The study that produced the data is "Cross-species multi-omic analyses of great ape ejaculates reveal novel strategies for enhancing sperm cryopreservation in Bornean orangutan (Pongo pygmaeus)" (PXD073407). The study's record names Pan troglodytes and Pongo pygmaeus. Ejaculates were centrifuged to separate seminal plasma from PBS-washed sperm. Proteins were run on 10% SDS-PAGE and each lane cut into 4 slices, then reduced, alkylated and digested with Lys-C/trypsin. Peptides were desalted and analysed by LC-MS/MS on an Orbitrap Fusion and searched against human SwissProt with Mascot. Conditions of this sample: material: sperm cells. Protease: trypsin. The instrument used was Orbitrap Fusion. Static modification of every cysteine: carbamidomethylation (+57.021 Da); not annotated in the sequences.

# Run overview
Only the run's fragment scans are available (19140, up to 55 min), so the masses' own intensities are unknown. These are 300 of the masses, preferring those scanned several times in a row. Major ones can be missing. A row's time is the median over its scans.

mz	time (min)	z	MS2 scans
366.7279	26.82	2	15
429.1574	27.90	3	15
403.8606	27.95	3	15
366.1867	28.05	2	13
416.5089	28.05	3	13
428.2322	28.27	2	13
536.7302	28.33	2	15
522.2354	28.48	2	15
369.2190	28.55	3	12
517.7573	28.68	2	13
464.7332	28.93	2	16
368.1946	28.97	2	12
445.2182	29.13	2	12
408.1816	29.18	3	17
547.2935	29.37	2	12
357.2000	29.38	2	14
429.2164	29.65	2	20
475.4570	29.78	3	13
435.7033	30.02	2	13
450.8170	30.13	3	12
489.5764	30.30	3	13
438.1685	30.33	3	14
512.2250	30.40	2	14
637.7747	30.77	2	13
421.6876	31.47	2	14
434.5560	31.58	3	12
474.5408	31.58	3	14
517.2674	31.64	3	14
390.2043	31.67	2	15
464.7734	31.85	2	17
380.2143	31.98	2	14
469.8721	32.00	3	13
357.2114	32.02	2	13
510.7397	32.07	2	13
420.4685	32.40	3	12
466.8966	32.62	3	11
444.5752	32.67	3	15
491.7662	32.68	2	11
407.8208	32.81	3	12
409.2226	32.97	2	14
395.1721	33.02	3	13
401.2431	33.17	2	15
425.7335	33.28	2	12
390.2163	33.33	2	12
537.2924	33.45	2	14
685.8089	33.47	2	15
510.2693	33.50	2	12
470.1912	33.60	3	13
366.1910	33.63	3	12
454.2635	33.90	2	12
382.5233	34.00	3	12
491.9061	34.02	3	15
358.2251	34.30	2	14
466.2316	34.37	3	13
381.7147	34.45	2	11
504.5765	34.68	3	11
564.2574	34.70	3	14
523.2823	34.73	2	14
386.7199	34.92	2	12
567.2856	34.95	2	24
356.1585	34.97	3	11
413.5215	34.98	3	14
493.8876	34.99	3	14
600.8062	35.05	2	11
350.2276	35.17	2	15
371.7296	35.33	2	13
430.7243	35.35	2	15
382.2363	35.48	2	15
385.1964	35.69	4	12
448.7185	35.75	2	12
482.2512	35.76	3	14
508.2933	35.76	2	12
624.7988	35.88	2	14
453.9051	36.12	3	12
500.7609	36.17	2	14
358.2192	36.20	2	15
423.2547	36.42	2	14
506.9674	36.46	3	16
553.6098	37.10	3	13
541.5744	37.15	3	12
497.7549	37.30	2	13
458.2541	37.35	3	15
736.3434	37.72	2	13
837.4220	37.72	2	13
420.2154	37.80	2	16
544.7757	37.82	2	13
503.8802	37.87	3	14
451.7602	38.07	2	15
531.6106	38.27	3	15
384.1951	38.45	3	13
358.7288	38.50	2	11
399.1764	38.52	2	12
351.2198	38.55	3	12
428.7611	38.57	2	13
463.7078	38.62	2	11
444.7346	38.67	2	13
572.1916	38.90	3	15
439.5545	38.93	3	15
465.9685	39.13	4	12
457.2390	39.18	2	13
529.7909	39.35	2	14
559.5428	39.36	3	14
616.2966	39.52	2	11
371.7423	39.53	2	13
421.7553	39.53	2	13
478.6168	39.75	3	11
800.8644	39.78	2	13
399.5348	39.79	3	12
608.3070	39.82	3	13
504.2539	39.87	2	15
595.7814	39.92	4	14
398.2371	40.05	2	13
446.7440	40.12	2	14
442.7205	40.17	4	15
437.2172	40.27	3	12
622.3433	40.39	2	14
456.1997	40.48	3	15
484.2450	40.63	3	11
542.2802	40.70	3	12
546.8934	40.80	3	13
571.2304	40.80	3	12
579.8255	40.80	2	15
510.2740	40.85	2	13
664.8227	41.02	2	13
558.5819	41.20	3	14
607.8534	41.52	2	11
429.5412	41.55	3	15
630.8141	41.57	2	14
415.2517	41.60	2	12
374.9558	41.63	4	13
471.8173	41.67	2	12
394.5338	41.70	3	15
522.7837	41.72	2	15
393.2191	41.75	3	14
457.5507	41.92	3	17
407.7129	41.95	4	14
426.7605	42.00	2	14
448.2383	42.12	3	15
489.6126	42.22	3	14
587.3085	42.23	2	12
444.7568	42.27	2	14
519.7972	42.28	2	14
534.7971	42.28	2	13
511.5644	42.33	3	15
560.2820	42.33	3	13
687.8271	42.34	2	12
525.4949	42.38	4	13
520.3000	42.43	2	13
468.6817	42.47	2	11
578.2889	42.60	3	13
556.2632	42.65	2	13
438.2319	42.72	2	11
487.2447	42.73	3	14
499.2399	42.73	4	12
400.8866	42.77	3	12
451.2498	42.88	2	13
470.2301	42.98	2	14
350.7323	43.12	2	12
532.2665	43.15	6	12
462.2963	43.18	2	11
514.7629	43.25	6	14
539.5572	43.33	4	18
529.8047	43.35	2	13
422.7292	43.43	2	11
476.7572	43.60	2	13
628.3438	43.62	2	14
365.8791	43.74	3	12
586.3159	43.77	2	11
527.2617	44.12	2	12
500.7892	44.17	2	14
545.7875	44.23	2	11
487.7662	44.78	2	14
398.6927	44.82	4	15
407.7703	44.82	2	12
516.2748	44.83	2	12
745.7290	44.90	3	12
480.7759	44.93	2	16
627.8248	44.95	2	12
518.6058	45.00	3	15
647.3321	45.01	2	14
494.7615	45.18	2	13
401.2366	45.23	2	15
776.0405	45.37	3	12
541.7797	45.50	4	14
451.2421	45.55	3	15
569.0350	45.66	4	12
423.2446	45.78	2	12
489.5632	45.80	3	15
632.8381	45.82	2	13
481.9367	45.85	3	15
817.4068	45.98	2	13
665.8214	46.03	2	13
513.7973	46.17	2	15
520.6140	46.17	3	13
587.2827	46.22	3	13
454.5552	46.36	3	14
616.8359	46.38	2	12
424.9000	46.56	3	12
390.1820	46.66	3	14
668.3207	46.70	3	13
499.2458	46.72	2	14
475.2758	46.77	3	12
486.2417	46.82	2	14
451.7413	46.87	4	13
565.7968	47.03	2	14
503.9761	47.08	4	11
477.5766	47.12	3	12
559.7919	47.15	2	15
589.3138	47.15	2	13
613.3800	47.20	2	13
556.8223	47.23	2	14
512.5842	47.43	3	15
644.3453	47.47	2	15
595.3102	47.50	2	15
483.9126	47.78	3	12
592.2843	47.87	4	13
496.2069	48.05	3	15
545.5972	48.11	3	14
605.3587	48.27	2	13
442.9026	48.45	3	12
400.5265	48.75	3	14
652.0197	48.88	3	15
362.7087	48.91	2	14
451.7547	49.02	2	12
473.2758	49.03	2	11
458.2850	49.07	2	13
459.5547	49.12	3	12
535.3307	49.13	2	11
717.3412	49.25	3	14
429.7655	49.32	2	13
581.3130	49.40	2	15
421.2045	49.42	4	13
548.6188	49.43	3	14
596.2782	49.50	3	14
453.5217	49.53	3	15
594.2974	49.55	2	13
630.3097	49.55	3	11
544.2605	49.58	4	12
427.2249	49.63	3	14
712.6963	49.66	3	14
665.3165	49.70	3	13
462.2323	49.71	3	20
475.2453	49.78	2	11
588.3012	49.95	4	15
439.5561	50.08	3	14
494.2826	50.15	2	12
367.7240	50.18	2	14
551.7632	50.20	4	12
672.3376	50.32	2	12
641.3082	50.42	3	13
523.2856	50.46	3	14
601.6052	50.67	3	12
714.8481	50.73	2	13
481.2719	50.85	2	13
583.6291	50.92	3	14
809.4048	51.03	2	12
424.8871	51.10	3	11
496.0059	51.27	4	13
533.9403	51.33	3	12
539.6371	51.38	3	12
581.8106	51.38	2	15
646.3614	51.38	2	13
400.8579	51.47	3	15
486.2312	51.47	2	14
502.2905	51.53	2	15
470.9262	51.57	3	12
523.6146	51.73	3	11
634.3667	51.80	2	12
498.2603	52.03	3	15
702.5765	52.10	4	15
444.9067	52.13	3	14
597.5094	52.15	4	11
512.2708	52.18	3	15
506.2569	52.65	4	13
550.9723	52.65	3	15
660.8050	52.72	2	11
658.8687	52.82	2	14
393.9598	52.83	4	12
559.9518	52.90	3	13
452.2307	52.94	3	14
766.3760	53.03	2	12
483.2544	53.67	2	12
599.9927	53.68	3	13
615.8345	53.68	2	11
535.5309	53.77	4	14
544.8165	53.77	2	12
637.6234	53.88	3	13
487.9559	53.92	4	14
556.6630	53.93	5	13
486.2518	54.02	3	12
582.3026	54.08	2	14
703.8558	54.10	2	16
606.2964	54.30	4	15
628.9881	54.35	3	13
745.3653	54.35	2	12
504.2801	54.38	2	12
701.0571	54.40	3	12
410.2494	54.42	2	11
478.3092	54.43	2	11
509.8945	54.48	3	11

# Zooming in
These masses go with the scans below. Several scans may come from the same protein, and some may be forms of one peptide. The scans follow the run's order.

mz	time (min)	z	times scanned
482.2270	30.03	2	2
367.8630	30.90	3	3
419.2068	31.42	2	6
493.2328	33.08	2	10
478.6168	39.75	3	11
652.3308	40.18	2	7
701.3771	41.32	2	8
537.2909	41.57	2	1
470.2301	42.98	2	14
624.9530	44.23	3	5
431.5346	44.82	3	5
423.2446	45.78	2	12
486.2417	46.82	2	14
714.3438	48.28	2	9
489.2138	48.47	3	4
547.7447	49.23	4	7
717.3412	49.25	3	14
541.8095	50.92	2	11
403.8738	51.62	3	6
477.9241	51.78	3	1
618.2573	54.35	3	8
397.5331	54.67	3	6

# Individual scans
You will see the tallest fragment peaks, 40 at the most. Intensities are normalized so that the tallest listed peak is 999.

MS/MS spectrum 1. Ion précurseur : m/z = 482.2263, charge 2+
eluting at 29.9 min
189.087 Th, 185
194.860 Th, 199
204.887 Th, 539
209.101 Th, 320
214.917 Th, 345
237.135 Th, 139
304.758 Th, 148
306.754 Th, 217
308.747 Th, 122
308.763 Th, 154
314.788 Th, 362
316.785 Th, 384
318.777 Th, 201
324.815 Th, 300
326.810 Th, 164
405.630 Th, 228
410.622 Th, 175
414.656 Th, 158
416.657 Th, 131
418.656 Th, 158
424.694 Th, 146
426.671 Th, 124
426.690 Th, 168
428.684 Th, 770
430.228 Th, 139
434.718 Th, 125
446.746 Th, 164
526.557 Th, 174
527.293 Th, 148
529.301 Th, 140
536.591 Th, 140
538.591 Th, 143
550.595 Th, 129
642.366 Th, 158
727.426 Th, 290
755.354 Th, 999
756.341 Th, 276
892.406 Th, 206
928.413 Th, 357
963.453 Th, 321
Candidates: none found

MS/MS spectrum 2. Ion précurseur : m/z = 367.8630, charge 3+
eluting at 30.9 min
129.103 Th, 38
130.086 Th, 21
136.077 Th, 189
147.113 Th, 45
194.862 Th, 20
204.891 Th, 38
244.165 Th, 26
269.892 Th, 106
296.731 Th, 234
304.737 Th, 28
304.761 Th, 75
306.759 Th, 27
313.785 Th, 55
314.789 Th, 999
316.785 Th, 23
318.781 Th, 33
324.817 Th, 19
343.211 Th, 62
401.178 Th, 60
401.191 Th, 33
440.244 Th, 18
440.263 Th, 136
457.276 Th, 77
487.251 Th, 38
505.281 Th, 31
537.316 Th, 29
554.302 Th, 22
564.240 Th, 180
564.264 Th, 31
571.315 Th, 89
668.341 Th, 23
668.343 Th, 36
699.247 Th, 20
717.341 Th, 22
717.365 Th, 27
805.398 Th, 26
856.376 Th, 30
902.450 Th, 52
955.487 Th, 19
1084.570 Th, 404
Candidates: {"KAPHYCVVK": "90%"}
Ions assigned: 136.077: Imm-Y, 902.450: y7, 147.113: y1, 129.103: y1-H2O, 487.251: y8 2+, 668.343: y5, 505.281: y4, 805.398: y6, 130.086: y1-NH3, 955.487: b8

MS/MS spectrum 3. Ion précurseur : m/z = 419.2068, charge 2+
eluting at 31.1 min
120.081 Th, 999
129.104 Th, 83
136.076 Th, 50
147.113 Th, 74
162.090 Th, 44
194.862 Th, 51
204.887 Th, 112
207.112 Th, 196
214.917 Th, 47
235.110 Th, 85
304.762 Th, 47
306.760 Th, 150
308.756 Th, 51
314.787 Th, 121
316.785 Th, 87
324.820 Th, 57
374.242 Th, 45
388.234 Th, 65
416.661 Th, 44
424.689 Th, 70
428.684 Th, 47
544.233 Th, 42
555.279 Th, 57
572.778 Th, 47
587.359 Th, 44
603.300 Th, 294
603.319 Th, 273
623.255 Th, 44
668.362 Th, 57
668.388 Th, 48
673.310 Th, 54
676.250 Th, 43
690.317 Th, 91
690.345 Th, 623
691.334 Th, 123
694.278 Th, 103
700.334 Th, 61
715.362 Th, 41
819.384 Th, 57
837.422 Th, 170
Candidates: {"FSNDNIK": "90%"}
Ions assigned: 120.081: Imm-F, 690.345: y6, 603.319: y5, 207.112: a2, 235.110: b2, 129.104: y1-H2O, 147.113: y1, 673.310: y6-NH3, 374.242: y3

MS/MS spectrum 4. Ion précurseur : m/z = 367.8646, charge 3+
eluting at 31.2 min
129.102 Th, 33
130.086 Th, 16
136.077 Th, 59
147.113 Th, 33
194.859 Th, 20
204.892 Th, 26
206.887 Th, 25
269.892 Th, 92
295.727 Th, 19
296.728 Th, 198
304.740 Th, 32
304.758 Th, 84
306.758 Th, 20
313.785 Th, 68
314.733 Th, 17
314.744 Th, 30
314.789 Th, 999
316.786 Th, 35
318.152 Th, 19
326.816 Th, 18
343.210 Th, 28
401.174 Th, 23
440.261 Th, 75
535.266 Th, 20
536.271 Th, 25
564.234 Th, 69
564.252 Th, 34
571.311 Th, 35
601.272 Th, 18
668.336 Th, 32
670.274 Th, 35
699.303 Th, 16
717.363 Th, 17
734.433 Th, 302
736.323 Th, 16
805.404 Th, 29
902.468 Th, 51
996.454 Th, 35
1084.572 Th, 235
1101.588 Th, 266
Same precursor as scan 2 and at about the same time. Recurring here: that scan's y1, y5, y6 and y7.
Candidates: {"KAPHYCVVK": "90%"}
Ions assigned: 1101.588: parent, 136.077: Imm-Y, 902.468: y7, 129.102: y1-H2O, 147.113: y1, 668.336: y5, 805.404: y6, 130.086: y1-NH3

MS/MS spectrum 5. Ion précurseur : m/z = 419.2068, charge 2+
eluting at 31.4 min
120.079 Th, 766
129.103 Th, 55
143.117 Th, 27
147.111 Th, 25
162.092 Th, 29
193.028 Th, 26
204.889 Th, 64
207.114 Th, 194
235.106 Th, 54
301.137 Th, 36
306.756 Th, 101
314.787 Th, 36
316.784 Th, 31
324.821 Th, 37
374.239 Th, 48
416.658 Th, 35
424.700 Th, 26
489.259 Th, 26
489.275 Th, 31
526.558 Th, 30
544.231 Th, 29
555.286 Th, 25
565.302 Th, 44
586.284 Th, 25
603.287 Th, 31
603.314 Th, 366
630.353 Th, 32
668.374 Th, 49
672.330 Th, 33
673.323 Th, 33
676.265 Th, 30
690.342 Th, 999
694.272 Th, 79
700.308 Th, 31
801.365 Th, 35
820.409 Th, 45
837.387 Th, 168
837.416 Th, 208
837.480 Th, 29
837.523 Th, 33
Same precursor as scan 3 and at about the same time. Shared peaks include scan 3's b2, y1, y3, y5 and y6.
Candidates: {"FSNDNIK": "99%"}
Ions assigned: 690.342: y6, 120.079: Imm-F, 603.314: y5, 207.114: a2, 129.103: y1-H2O, 235.106: b2, 374.239: y3, 672.330: y6-H2O, 673.323: y6-NH3, 489.275: y4, 586.284: y5-NH3, 147.111: y1

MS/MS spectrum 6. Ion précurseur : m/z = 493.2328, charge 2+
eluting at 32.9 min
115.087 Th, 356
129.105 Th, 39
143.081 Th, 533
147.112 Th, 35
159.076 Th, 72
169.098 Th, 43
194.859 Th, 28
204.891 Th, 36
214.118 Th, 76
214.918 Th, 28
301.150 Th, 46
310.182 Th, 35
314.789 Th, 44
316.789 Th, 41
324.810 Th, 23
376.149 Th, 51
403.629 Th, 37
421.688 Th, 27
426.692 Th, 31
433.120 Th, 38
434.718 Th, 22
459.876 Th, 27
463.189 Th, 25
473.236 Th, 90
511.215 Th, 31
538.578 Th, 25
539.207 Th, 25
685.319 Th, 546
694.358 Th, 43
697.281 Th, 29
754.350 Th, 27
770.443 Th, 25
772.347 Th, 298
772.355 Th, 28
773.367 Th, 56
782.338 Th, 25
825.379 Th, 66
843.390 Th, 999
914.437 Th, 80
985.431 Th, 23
Candidates: {"AAASPDYYK": "99%"}
Ions assigned: 843.390: y7, 685.319: y5, 143.081: b2, 115.087: a2, 473.236: y3, 914.437: y8, 214.118: b3, 159.076: int. AS, 825.379: y7-H2O, 376.149: int. PDY, 301.150: b4, 147.112: y1, 772.355: y6, 754.350: y6-H2O

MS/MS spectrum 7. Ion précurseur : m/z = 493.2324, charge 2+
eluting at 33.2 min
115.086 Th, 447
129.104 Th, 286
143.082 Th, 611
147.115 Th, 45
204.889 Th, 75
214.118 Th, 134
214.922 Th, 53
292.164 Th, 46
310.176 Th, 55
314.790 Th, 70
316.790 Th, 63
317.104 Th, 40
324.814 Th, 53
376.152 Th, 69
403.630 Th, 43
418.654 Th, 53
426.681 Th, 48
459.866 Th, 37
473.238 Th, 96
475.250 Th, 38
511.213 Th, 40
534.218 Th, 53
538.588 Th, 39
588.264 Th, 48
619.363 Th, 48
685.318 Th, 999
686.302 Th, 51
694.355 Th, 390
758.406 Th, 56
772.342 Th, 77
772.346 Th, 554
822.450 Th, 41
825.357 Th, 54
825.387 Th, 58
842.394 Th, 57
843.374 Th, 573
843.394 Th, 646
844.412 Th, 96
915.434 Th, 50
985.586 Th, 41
Same precursor as scan 6 and at about the same time. Recurring here: scan 6's b2, b3, y1, y3, y5, y6 and y7.
Candidates: {"AAASPDYYK": "99%"}
Ions assigned: 685.318: y5, 843.394: y7, 143.082: b2, 772.346: y6, 115.086: a2, 129.104: y1-H2O, 214.118: b3, 473.238: y3, 376.152: int. PDY, 825.387: y7-H2O, 310.176: y2, 588.264: y4, 292.164: y2-H2O, 147.115: y1

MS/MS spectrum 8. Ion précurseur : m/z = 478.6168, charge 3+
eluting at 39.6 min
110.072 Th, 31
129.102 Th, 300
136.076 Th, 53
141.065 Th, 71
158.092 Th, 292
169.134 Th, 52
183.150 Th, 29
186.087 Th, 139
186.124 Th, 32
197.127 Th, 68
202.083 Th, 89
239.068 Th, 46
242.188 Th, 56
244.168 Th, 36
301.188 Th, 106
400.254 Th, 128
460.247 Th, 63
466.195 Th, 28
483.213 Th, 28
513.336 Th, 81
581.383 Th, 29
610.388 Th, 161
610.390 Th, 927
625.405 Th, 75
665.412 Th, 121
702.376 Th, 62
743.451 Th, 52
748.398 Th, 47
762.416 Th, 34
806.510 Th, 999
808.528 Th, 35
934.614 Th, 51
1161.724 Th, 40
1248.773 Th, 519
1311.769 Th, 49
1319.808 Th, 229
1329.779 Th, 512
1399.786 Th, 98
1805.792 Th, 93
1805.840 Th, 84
Candidates: {"NASNLKPVPLVGPK": "99%"}
Ions assigned: 806.510: y8, 610.390: y6, 1248.773: y12, 129.102: y1-H2O, 158.092: a2, 1319.808: y13, 186.087: b2, 400.254: y4, 301.188: y3, 202.083: int. SN, 513.336: y5, 197.127: int. PV, 169.134: int. PV-CO, 934.614: y9, 1161.724: y11, 244.168: y2, 483.213: b5-NH3

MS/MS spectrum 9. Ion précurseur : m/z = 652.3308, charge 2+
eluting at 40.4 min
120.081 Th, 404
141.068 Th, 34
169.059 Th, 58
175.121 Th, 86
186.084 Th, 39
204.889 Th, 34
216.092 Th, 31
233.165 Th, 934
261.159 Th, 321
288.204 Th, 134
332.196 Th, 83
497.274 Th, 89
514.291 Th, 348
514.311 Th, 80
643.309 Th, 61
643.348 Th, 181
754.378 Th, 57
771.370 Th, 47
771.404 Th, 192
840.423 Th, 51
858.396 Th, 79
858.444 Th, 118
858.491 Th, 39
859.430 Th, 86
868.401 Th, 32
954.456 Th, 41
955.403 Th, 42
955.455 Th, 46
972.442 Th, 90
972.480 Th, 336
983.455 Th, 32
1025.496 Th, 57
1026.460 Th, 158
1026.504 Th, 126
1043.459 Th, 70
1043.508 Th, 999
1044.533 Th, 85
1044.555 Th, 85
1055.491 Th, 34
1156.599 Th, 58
Candidates: {"FIANSQEPEIR": "99%"}
Ions assigned: 1043.508: y9, 233.165: a2, 120.081: Imm-F, 514.291: y4, 972.480: y8, 261.159: b2, 771.404: y6, 643.348: y5, 288.204: y2, 1026.504: y9-NH3, 858.444: y7, 497.274: y4-NH3, 175.121: y1, 332.196: b3, 643.309: b6-H2O, 1156.599: y10, 754.378: y6-NH3, 1025.496: y9-H2O, 840.423: y7-H2O, 955.455: y8-NH3, 954.456: y8-H2O

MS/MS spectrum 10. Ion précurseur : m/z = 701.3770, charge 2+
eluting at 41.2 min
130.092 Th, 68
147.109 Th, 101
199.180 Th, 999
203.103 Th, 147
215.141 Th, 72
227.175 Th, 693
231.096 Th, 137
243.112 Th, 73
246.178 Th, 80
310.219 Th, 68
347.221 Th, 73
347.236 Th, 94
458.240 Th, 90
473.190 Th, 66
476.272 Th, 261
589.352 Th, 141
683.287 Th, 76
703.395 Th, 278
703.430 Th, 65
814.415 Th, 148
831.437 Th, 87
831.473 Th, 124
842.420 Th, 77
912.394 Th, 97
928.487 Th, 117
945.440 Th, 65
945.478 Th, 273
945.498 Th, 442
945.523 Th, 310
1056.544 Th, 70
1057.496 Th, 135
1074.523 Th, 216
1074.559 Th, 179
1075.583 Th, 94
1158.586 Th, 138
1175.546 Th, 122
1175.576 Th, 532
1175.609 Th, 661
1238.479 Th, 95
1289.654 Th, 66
Candidates: {"LLTENQNLETVK": "99%"}
Ions assigned: 199.180: a2, 227.175: b2, 1175.576: y10, 945.498: y8, 703.395: y6, 476.272: y4, 1074.559: y9, 814.415: y7-NH3, 203.103: int. TE-CO, 589.352: y5, 1158.586: y10-NH3, 231.096: int. TE, 1057.496: y9-NH3, 831.473: y7, 928.487: y8-NH3, 347.236: y3, 246.178: y2, 215.141: int. LT, 1056.544: y9-H2O

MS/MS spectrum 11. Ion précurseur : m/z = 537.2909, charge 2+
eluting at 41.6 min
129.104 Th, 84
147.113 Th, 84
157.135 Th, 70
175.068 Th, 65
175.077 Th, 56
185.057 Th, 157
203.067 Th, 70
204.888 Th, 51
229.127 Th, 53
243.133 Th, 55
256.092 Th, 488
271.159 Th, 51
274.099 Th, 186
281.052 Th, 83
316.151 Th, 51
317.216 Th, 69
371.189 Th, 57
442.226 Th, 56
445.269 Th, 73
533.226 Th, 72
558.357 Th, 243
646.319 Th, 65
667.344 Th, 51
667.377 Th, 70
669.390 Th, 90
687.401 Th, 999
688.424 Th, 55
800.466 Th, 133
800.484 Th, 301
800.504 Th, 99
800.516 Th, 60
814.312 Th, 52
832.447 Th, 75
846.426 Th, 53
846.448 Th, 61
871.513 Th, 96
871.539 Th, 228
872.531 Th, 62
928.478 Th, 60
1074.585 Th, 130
Candidates: {"DSAIELQAVK": "99%"}
Ions assigned: 687.401: y6, 256.092: b3-H2O, 800.484: y7, 558.357: y5, 274.099: b3, 185.057: b2-H2O, 871.513: y8, 669.390: y6-H2O, 147.113: y1, 445.269: y4, 203.067: b2, 317.216: y3, 175.068: a2, 371.189: int. ELQ, 442.226: int. ELQA, 243.133: int. IE

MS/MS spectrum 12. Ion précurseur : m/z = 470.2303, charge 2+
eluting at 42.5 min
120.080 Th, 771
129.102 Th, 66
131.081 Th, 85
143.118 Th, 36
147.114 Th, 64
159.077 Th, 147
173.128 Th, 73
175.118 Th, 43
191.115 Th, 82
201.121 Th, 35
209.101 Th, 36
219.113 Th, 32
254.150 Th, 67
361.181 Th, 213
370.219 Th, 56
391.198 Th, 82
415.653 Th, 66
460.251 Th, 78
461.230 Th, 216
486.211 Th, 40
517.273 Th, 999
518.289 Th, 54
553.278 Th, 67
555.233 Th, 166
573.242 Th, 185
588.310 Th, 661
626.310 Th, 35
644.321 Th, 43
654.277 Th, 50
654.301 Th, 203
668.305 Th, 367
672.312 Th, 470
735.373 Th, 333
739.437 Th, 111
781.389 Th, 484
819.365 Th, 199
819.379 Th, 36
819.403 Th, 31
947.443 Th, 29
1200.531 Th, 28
Candidates: {"GTLDCFVK": "98%"}
Ions assigned: 120.080: Imm-F, 781.389: y6, 668.305: y5, 461.230: parent-H2O 2+, 159.077: b2, 131.081: a2, 391.198: y6 2+, 553.278: y4, 254.150: b3-H2O, 129.102: y1-H2O, 147.114: y1

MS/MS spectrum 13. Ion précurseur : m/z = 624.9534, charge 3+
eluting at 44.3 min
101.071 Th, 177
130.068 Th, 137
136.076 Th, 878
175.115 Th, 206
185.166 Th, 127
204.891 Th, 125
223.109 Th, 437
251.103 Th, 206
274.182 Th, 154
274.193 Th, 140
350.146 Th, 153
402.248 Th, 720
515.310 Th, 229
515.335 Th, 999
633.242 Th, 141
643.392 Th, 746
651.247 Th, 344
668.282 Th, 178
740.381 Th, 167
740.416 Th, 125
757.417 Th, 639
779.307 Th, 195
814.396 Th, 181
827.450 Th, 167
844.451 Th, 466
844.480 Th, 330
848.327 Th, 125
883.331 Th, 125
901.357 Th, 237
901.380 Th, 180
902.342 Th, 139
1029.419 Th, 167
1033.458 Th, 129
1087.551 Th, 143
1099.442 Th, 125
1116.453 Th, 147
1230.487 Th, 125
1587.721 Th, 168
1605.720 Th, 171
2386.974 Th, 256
Candidates: {"YSPHDWDQSNQLQVR": "99%"}
Ions assigned: 515.335: y4, 136.076: Imm-Y, 643.392: y5, 402.248: y3, 757.417: y6, 844.451: y7, 223.109: a2, 901.357: b7, 251.103: b2, 101.071: Imm-Q, 1605.720: y13-NH3, 827.450: y7-NH3, 1029.419: b8, 274.182: y2, 350.146: int. PHD, 1116.453: b9, 1087.551: y9, 740.416: y6-NH3, 883.331: b7-H2O, 1230.487: b10

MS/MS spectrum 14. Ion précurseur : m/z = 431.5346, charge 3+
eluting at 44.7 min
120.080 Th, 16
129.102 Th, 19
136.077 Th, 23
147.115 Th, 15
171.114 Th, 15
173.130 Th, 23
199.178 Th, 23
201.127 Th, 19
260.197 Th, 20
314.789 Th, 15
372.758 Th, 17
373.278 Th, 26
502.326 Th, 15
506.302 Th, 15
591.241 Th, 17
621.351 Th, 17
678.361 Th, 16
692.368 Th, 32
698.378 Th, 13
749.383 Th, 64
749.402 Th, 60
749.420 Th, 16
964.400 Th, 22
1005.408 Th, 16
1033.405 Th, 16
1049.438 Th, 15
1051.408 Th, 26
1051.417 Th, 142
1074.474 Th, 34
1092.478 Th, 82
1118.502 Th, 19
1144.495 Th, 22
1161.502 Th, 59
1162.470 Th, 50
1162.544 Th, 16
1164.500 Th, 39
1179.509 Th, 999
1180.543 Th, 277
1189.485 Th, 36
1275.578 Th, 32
Candidates: not identified

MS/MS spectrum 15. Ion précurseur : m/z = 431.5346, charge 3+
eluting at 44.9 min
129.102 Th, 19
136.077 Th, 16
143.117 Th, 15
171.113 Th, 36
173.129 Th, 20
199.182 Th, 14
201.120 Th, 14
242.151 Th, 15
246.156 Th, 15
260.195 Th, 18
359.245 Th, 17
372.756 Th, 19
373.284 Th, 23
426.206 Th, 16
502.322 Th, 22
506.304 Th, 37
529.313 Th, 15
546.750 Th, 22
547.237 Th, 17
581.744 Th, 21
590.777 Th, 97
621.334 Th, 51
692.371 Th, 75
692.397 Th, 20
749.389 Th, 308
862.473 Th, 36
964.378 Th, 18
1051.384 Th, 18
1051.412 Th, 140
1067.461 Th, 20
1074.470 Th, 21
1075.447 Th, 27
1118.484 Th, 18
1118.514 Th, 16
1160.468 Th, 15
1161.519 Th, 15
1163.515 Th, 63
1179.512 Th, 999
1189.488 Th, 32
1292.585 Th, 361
Candidates: no confident match

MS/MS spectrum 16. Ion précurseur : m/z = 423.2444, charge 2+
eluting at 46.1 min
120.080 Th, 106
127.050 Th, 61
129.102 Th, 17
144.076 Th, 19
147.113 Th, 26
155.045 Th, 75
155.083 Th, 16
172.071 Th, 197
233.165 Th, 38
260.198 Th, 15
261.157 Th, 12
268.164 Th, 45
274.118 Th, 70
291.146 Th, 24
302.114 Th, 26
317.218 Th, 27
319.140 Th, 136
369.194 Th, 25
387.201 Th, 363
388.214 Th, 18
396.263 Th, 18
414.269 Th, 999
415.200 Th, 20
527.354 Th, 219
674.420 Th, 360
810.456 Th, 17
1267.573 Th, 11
Candidates: {"GNFIPGLK": "99%"}
Ions assigned: 414.269: y4, 674.420: y6, 527.354: y5, 172.071: b2, 319.140: b3, 120.080: Imm-F, 155.045: b2-NH3, 268.164: int. IPG, 233.165: int. FI-CO, 317.218: y3, 302.114: b3-NH3, 147.113: y1, 291.146: a3, 415.200: b4-NH3, 144.076: a2, 396.263: y4-H2O, 129.102: y1-H2O, 155.083: int. PG, 260.198: y2, 261.157: int. FI

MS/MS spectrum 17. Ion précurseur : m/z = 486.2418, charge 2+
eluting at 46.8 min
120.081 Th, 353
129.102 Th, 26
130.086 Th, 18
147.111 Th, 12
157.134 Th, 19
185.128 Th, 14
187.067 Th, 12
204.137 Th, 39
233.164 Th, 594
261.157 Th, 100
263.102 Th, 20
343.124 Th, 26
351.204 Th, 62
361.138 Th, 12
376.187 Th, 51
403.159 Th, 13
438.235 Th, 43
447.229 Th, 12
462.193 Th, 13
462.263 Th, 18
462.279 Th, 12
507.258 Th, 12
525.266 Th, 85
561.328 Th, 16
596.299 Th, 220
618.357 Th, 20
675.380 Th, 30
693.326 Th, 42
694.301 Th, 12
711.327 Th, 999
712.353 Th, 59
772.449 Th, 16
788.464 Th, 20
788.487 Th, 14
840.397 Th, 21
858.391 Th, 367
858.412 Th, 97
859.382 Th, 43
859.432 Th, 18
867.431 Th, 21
Candidates: {"LFDASSFGK": "99%"}
Ions assigned: 711.327: y7, 233.164: a2, 858.391: y8, 120.081: Imm-F, 596.299: y6, 261.157: b2, 525.266: y5, 351.204: y3, 376.187: b3, 438.235: y4, 693.326: y7-H2O, 204.137: y2, 129.102: y1-H2O, 840.397: y8-H2O, 263.102: int. FD, 130.086: y1-NH3, 694.301: y7-NH3, 147.111: y1, 447.229: b4, 507.258: y5-H2O

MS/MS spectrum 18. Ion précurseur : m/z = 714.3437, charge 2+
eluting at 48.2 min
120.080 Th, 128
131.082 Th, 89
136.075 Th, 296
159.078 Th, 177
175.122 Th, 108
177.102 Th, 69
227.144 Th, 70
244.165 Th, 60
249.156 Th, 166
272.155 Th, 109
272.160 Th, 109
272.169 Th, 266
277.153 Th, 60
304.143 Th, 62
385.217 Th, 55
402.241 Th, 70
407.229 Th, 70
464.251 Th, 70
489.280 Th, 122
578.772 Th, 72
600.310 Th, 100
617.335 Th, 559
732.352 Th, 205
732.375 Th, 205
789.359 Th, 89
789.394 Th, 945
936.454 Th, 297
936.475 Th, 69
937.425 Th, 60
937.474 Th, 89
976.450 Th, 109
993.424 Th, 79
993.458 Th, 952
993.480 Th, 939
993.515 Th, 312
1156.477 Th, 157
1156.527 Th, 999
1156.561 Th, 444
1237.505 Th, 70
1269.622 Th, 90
Candidates: {"SAIYGFGDQSNLR": "99%"}
Ions assigned: 1156.527: y10, 789.394: y7, 993.480: y9, 617.335: y5, 936.454: y8, 136.075: Imm-Y, 732.352: y6, 159.078: b2, 120.080: Imm-F, 489.280: y4, 976.450: y9-NH3, 272.160: b3, 175.122: y1, 600.310: y5-NH3, 1269.622: y11, 131.082: a2, 578.772: y10 2+, 402.241: y3, 277.153: int. IY, 244.165: a3, 385.217: y3-NH3

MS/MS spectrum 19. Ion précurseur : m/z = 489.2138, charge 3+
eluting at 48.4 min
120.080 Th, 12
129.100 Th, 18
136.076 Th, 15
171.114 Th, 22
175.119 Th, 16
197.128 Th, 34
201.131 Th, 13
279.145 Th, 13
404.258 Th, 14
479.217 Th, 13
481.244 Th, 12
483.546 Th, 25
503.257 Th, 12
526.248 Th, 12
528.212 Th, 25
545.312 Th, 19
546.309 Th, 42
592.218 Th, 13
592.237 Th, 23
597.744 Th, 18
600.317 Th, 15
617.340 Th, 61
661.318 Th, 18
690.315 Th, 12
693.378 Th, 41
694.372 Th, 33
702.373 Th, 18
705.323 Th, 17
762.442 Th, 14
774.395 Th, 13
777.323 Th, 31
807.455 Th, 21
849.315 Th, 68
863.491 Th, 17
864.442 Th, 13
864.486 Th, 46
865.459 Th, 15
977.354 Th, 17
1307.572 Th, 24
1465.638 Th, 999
Candidates: {"SAIYGFGDQSNLR plus a calcium ion in place of two protons (+37.947 Da), site not determined": "40%"}
Ions assigned: 1465.638: parent, 849.315: b8, 617.340: y5, 483.546: parent-NH3 3+, 1307.572: y11, 597.744: y10 2+, 977.354: b9, 175.119: y1, 600.317: y5-NH3, 136.076: Imm-Y, 120.080: Imm-F

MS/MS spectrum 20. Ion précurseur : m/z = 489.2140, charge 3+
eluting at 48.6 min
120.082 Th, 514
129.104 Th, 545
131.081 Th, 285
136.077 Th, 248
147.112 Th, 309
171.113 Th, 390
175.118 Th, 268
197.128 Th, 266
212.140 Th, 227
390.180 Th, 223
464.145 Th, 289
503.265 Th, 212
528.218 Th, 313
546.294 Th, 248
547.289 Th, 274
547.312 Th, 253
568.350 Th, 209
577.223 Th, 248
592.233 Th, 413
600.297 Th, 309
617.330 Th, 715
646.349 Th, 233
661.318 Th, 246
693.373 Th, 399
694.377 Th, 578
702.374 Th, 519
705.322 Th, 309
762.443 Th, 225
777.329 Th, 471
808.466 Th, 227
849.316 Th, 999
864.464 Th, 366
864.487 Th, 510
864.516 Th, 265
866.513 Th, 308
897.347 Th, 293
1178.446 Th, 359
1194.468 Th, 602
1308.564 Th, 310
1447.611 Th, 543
Candidates: unidentified

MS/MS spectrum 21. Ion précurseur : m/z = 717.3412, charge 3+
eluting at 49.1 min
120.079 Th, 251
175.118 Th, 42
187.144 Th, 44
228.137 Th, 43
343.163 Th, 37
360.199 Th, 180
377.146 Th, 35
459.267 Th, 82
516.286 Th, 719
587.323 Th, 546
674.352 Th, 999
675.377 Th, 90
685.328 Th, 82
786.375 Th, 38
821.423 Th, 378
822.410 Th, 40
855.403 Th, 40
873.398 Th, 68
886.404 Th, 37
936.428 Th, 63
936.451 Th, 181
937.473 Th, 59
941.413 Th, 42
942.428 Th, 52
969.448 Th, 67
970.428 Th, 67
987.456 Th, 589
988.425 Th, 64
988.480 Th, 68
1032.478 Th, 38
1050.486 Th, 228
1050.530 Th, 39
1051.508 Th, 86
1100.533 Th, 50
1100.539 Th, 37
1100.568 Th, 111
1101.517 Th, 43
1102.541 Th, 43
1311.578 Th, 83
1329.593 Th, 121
Candidates: {"LTGFHETSNINDFSAGVANR": "99%"}
Ions assigned: 674.352: y7, 516.286: y5, 987.456: b9, 587.323: y6, 821.423: y8, 120.079: Imm-F, 1050.486: y10, 936.451: y9, 360.199: y3, 1329.593: b12, 1311.578: b12-H2O, 459.267: y4, 685.328: b6, 873.398: b8, 970.428: b9-NH3, 969.448: b9-H2O, 187.144: a2, 175.118: y1, 855.403: b8-H2O, 786.375: b7, 1032.478: y10-H2O, 343.163: b6 2+, 1100.539: b10, 377.146: int. NDF

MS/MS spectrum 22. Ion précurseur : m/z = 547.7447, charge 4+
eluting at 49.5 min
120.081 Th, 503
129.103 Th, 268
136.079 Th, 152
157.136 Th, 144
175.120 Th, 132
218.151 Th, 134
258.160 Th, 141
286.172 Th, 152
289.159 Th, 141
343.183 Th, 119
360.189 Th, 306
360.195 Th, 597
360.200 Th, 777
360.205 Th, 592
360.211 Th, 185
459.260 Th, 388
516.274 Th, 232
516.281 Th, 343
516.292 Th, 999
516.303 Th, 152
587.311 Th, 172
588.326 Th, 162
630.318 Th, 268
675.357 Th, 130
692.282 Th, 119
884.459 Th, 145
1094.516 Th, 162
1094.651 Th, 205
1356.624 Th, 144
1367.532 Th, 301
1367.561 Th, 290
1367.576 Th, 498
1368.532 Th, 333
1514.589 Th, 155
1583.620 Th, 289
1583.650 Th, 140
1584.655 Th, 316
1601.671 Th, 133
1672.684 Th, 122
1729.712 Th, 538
Candidates: {"LTGFHETSNINDFSAGVANR + a calcium ion in place of two protons (+37.947 Da) (site open)": "40%"}
Ions assigned: 516.292: y5, 360.200: y3, 1729.712: b16, 120.081: Imm-F, 459.260: y4, 1584.655: b14-NH3, 1367.561: b12, 630.318: y12-H2O 2+, 289.159: y2, 1583.650: b14-H2O, 1601.671: b14, 175.120: y1, 1672.684: b15

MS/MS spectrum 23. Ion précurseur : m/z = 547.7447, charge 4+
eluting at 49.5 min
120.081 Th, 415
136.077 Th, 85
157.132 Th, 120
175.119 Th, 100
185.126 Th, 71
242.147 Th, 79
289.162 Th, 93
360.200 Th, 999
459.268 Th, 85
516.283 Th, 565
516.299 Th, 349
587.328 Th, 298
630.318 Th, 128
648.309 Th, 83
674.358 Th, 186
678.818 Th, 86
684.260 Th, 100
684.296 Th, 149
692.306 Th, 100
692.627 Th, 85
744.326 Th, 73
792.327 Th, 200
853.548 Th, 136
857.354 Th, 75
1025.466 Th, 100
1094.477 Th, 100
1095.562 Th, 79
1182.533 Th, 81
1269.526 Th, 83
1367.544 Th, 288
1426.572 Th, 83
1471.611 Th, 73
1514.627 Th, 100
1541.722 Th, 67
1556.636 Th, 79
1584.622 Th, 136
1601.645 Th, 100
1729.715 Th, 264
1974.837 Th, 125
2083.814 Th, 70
Candidates: {"LTGFHETSNINDFSAGVANR and a calcium ion in place of two protons (+37.947 Da), position not fixed by the fragments": "40%"}
Ions assigned: 360.200: y3, 516.283: y5, 120.081: Imm-F, 587.328: y6, 1367.544: b12, 1729.715: b16, 792.327: b14-H2O 2+, 674.358: y7, 1584.622: b14-NH3, 1514.627: b13, 175.119: y1, 1601.645: b14, 692.306: y19 3+, 289.162: y2, 459.268: y4

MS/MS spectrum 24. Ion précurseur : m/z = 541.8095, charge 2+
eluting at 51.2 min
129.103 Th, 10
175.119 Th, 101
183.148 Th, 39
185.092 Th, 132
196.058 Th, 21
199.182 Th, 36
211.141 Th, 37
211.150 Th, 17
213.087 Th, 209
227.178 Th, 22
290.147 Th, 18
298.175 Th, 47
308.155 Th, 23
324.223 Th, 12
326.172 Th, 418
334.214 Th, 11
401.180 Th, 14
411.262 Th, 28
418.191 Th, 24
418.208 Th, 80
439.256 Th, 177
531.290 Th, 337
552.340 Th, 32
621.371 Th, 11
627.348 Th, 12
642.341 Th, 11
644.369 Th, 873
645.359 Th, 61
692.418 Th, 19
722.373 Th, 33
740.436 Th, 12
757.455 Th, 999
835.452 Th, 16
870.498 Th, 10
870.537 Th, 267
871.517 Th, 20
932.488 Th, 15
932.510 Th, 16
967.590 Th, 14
Candidates: {"DPIIILQDR": "99%"}
Ions assigned: 757.455: y6, 644.369: y5, 326.172: b3, 531.290: y4, 870.537: y7, 213.087: b2, 439.256: b4, 185.092: a2, 175.119: y1, 418.208: y3, 298.175: a3, 199.182: int. II-CO, 552.340: b5, 411.262: a4, 308.155: b3-H2O, 227.178: int. II, 290.147: y2, 401.180: y3-NH3, 967.590: y8, 627.348: y5-NH3, 740.436: y6-NH3
Apparently also in the isolation window: APNKPLAPLEAEFVK/3 at m/z 541.97, with 621.371: b6, 722.373: y6, 835.452: y7, 932.510: y8

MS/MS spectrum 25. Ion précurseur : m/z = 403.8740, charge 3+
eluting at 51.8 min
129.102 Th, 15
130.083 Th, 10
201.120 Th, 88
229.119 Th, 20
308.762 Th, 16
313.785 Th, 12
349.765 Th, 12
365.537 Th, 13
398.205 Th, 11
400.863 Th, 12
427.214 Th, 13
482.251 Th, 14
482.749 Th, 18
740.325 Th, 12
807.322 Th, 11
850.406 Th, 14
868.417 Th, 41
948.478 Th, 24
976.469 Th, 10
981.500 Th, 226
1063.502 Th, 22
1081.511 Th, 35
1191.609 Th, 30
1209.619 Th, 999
Candidates: no confident match

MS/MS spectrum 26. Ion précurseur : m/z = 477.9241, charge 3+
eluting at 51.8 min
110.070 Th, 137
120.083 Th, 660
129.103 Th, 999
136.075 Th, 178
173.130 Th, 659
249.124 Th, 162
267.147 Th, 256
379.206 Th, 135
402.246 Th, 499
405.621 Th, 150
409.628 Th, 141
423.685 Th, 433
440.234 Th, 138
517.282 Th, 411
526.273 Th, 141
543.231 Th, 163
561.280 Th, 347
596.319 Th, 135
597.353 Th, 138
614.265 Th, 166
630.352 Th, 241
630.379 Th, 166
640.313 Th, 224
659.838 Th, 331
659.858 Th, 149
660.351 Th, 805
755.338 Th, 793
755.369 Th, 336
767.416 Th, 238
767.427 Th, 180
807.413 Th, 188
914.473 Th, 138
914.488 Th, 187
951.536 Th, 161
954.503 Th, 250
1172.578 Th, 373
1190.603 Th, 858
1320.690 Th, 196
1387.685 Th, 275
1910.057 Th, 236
Candidates: {"IKEFFHIDIGGR": "99%"}
Ions assigned: 1190.603: y10, 120.083: Imm-F, 402.246: y4, 517.282: y5, 1172.578: y10-H2O, 630.352: y6, 767.416: y7, 914.488: y8, 659.858: y11 2+, 440.234: y11 3+, 110.070: Imm-H

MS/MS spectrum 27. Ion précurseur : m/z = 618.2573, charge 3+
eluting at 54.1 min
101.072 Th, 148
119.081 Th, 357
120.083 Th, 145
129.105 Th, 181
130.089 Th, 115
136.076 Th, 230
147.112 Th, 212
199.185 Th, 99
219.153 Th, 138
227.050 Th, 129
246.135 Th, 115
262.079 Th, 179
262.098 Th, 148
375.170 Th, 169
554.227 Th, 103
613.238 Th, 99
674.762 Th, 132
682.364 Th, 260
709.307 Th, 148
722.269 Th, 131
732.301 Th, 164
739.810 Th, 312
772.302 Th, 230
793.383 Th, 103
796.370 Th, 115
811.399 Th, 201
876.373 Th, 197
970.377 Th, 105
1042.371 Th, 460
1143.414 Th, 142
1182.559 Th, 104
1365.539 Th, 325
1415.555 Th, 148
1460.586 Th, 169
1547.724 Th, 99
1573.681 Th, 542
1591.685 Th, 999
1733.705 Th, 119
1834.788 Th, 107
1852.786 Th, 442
Candidates: {"TCLLNETGDEPFQYK plus a calcium ion in place of two protons (+37.947 Da), site not determined": "90%"}
Ions assigned: 1591.685: y13, 1573.681: y13-H2O, 1042.371: b9, 1852.786: parent, 1365.539: y11, 739.810: y12 2+, 682.364: y5, 136.076: Imm-Y, 147.112: y1, 811.399: y6, 876.373: y14 2+, 375.170: b3, 1460.586: y12-H2O, 101.072: Imm-Q, 1415.555: b12, 120.083: Imm-F, 674.762: y11-NH3 2+, 1733.705: y14-H2O, 130.089: y1-NH3, 793.383: y6-H2O

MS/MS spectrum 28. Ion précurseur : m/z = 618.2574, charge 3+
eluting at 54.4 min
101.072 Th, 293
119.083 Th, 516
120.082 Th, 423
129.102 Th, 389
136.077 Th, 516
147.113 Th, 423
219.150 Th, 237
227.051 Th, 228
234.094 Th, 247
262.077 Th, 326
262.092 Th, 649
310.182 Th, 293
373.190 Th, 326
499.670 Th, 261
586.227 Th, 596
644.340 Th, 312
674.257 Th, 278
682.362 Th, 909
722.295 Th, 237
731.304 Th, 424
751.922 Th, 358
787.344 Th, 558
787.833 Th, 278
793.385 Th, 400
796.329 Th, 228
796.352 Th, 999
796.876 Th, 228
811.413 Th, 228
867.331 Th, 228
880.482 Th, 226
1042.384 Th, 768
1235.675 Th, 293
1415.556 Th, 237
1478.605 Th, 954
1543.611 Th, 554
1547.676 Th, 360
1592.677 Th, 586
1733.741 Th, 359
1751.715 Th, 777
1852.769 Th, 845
Same precursor as scan 27 and at about the same time. A modification may sit on another residue here, which would move the fragments between the two sites. Shared peaks include scan 27's b9, b12, y1, y5 and y6.
Candidates: {"TCLLNETGDEPFQYK with a calcium ion in place of two protons (+37.947 Da); the site is not settled": "90%"}
Ions assigned: 796.352: y13 2+, 1478.605: y12, 682.362: y5, 1852.769: parent, 1751.715: y14, 1042.384: b9, 787.344: y13-H2O 2+, 1543.611: b13, 136.077: Imm-Y, 731.304: y12-NH3 2+, 120.082: Imm-F, 147.113: y1, 793.385: y6-H2O, 129.102: y1-H2O, 1733.741: y14-H2O, 373.190: int. PFQ, 101.072: Imm-Q, 674.257: y11-H2O 2+, 787.833: y13-NH3 2+, 234.094: a2, 1415.556: b12, 811.413: y6

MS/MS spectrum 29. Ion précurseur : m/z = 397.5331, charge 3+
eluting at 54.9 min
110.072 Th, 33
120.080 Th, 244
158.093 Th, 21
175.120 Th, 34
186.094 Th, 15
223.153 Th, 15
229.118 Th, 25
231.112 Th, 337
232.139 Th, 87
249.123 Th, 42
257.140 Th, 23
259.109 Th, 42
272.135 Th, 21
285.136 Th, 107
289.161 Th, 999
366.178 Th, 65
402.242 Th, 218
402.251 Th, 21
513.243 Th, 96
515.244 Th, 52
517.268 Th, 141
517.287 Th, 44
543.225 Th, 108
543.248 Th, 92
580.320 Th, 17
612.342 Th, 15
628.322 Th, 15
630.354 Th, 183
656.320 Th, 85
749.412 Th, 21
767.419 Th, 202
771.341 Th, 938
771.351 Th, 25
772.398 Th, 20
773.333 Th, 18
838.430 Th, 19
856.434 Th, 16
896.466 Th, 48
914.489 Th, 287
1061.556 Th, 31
Relative to scan 26, the neutral mass is about 241.17 Da lighter. Shared peaks include that scan's y4, y6, y7 and y8.
Candidates: {"EFFHIDIGGR": "99%"}
Ions assigned: 289.161: y3, 914.489: y8, 120.080: Imm-F, 402.242: y4, 767.419: y7, 630.354: y6, 517.268: y5, 543.225: b4-H2O, 285.136: int. FH, 513.243: int. FHID, 232.139: y2, 656.320: b5-H2O, 366.178: int. HID, 896.466: y8-H2O, 259.109: b2-H2O, 249.123: a2, 175.120: y1, 110.072: Imm-H, 1061.556: y9, 229.118: int. ID, 771.351: b6-H2O, 257.140: int. FH-CO, 272.135: y3-NH3, 749.412: y7-H2O, 158.093: y1-NH3, 612.342: y6-H2O

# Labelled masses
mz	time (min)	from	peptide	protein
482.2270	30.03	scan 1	no label	-
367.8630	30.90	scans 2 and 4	KAPHYCVVK	ARMC12 isoform 2 (A0A2J8NZ06)
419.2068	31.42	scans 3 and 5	FSNDNIK	Tektin (G2HGW3)
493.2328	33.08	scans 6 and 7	AAASPDYYK	PDHA2
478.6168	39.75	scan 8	NASNLKPVPLVGPK	SCCPDH
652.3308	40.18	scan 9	FIANSQEPEIR	C1H1orf56
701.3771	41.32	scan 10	LLTENQNLETVK	Tektin (G2HGW3)
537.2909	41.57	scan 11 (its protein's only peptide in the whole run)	DSAIELQAVK	CYLC2 (rests on one peptide)
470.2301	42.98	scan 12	GTLDCFVK	SLC25A31
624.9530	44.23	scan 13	YSPHDWDQSNQLQVR	Tektin (G2HGW3)
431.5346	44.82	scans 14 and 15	no label	-
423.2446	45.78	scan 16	GNFIPGLK	PDHA2
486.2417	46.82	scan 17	LFDASSFGK	SLC25A31
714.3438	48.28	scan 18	SAIYGFGDQSNLR	SCCPDH
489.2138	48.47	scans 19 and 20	SAIYGFGDQSNLR and a calcium ion in place of two protons (+37.947 Da), position not fixed by the fragments (only a guess)	SCCPDH, if the peptide is right
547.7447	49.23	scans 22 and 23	LTGFHETSNINDFSAGVANR and a calcium ion in place of two protons (+37.947 Da), position not fixed by the fragments (only a guess)	GLUL, if the peptide is right
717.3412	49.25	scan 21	LTGFHETSNINDFSAGVANR	GLUL
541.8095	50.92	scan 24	DPIIILQDR	PDHA2
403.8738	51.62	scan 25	no label	-
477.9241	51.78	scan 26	IKEFFHIDIGGR	SLC25A31
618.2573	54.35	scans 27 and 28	TCLLNETGDEPFQYK and a calcium ion in place of two protons (+37.947 Da), position not fixed by the fragments	GLUL
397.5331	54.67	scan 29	EFFHIDIGGR	SLC25A31

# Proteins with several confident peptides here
- Scans 3, 5, 10 and 13: 3 peptides of Tektin (G2HGW3). These scans cover residues 89-103, 162-173 and 298-304 of its 485 residues.
- Scans 6, 7, 16 and 24: 3 peptides of Pyruvate dehydrogenase E1 component subunit alpha (PDHA2, H2QPX0). These scans cover residues 287-295, 297-304 and 366-374 of its 441 residues.
- Scans 8 and 18: 2 peptides of Saccharopine dehydrogenase-like oxidoreductase (SCCPDH, G2HEX1). These scans cover residues 199-211 and 215-228 of its 429 residues. Scan 19 may belong here too.
- Scans 12, 17, 26 and 29: 4 peptides of ADP/ATP translocase (SLC25A31, G2HGB9). These scans cover residues 14-22, 263-270 and 304-315 of its 315 residues.
- Scans 21, 27 and 28: 2 peptides of Glutamine synthetase (GLUL, H2Q0Q5). These scans cover residues 300-319 and 358-372 of its 373 residues. Scans 22 and 23 may belong here too.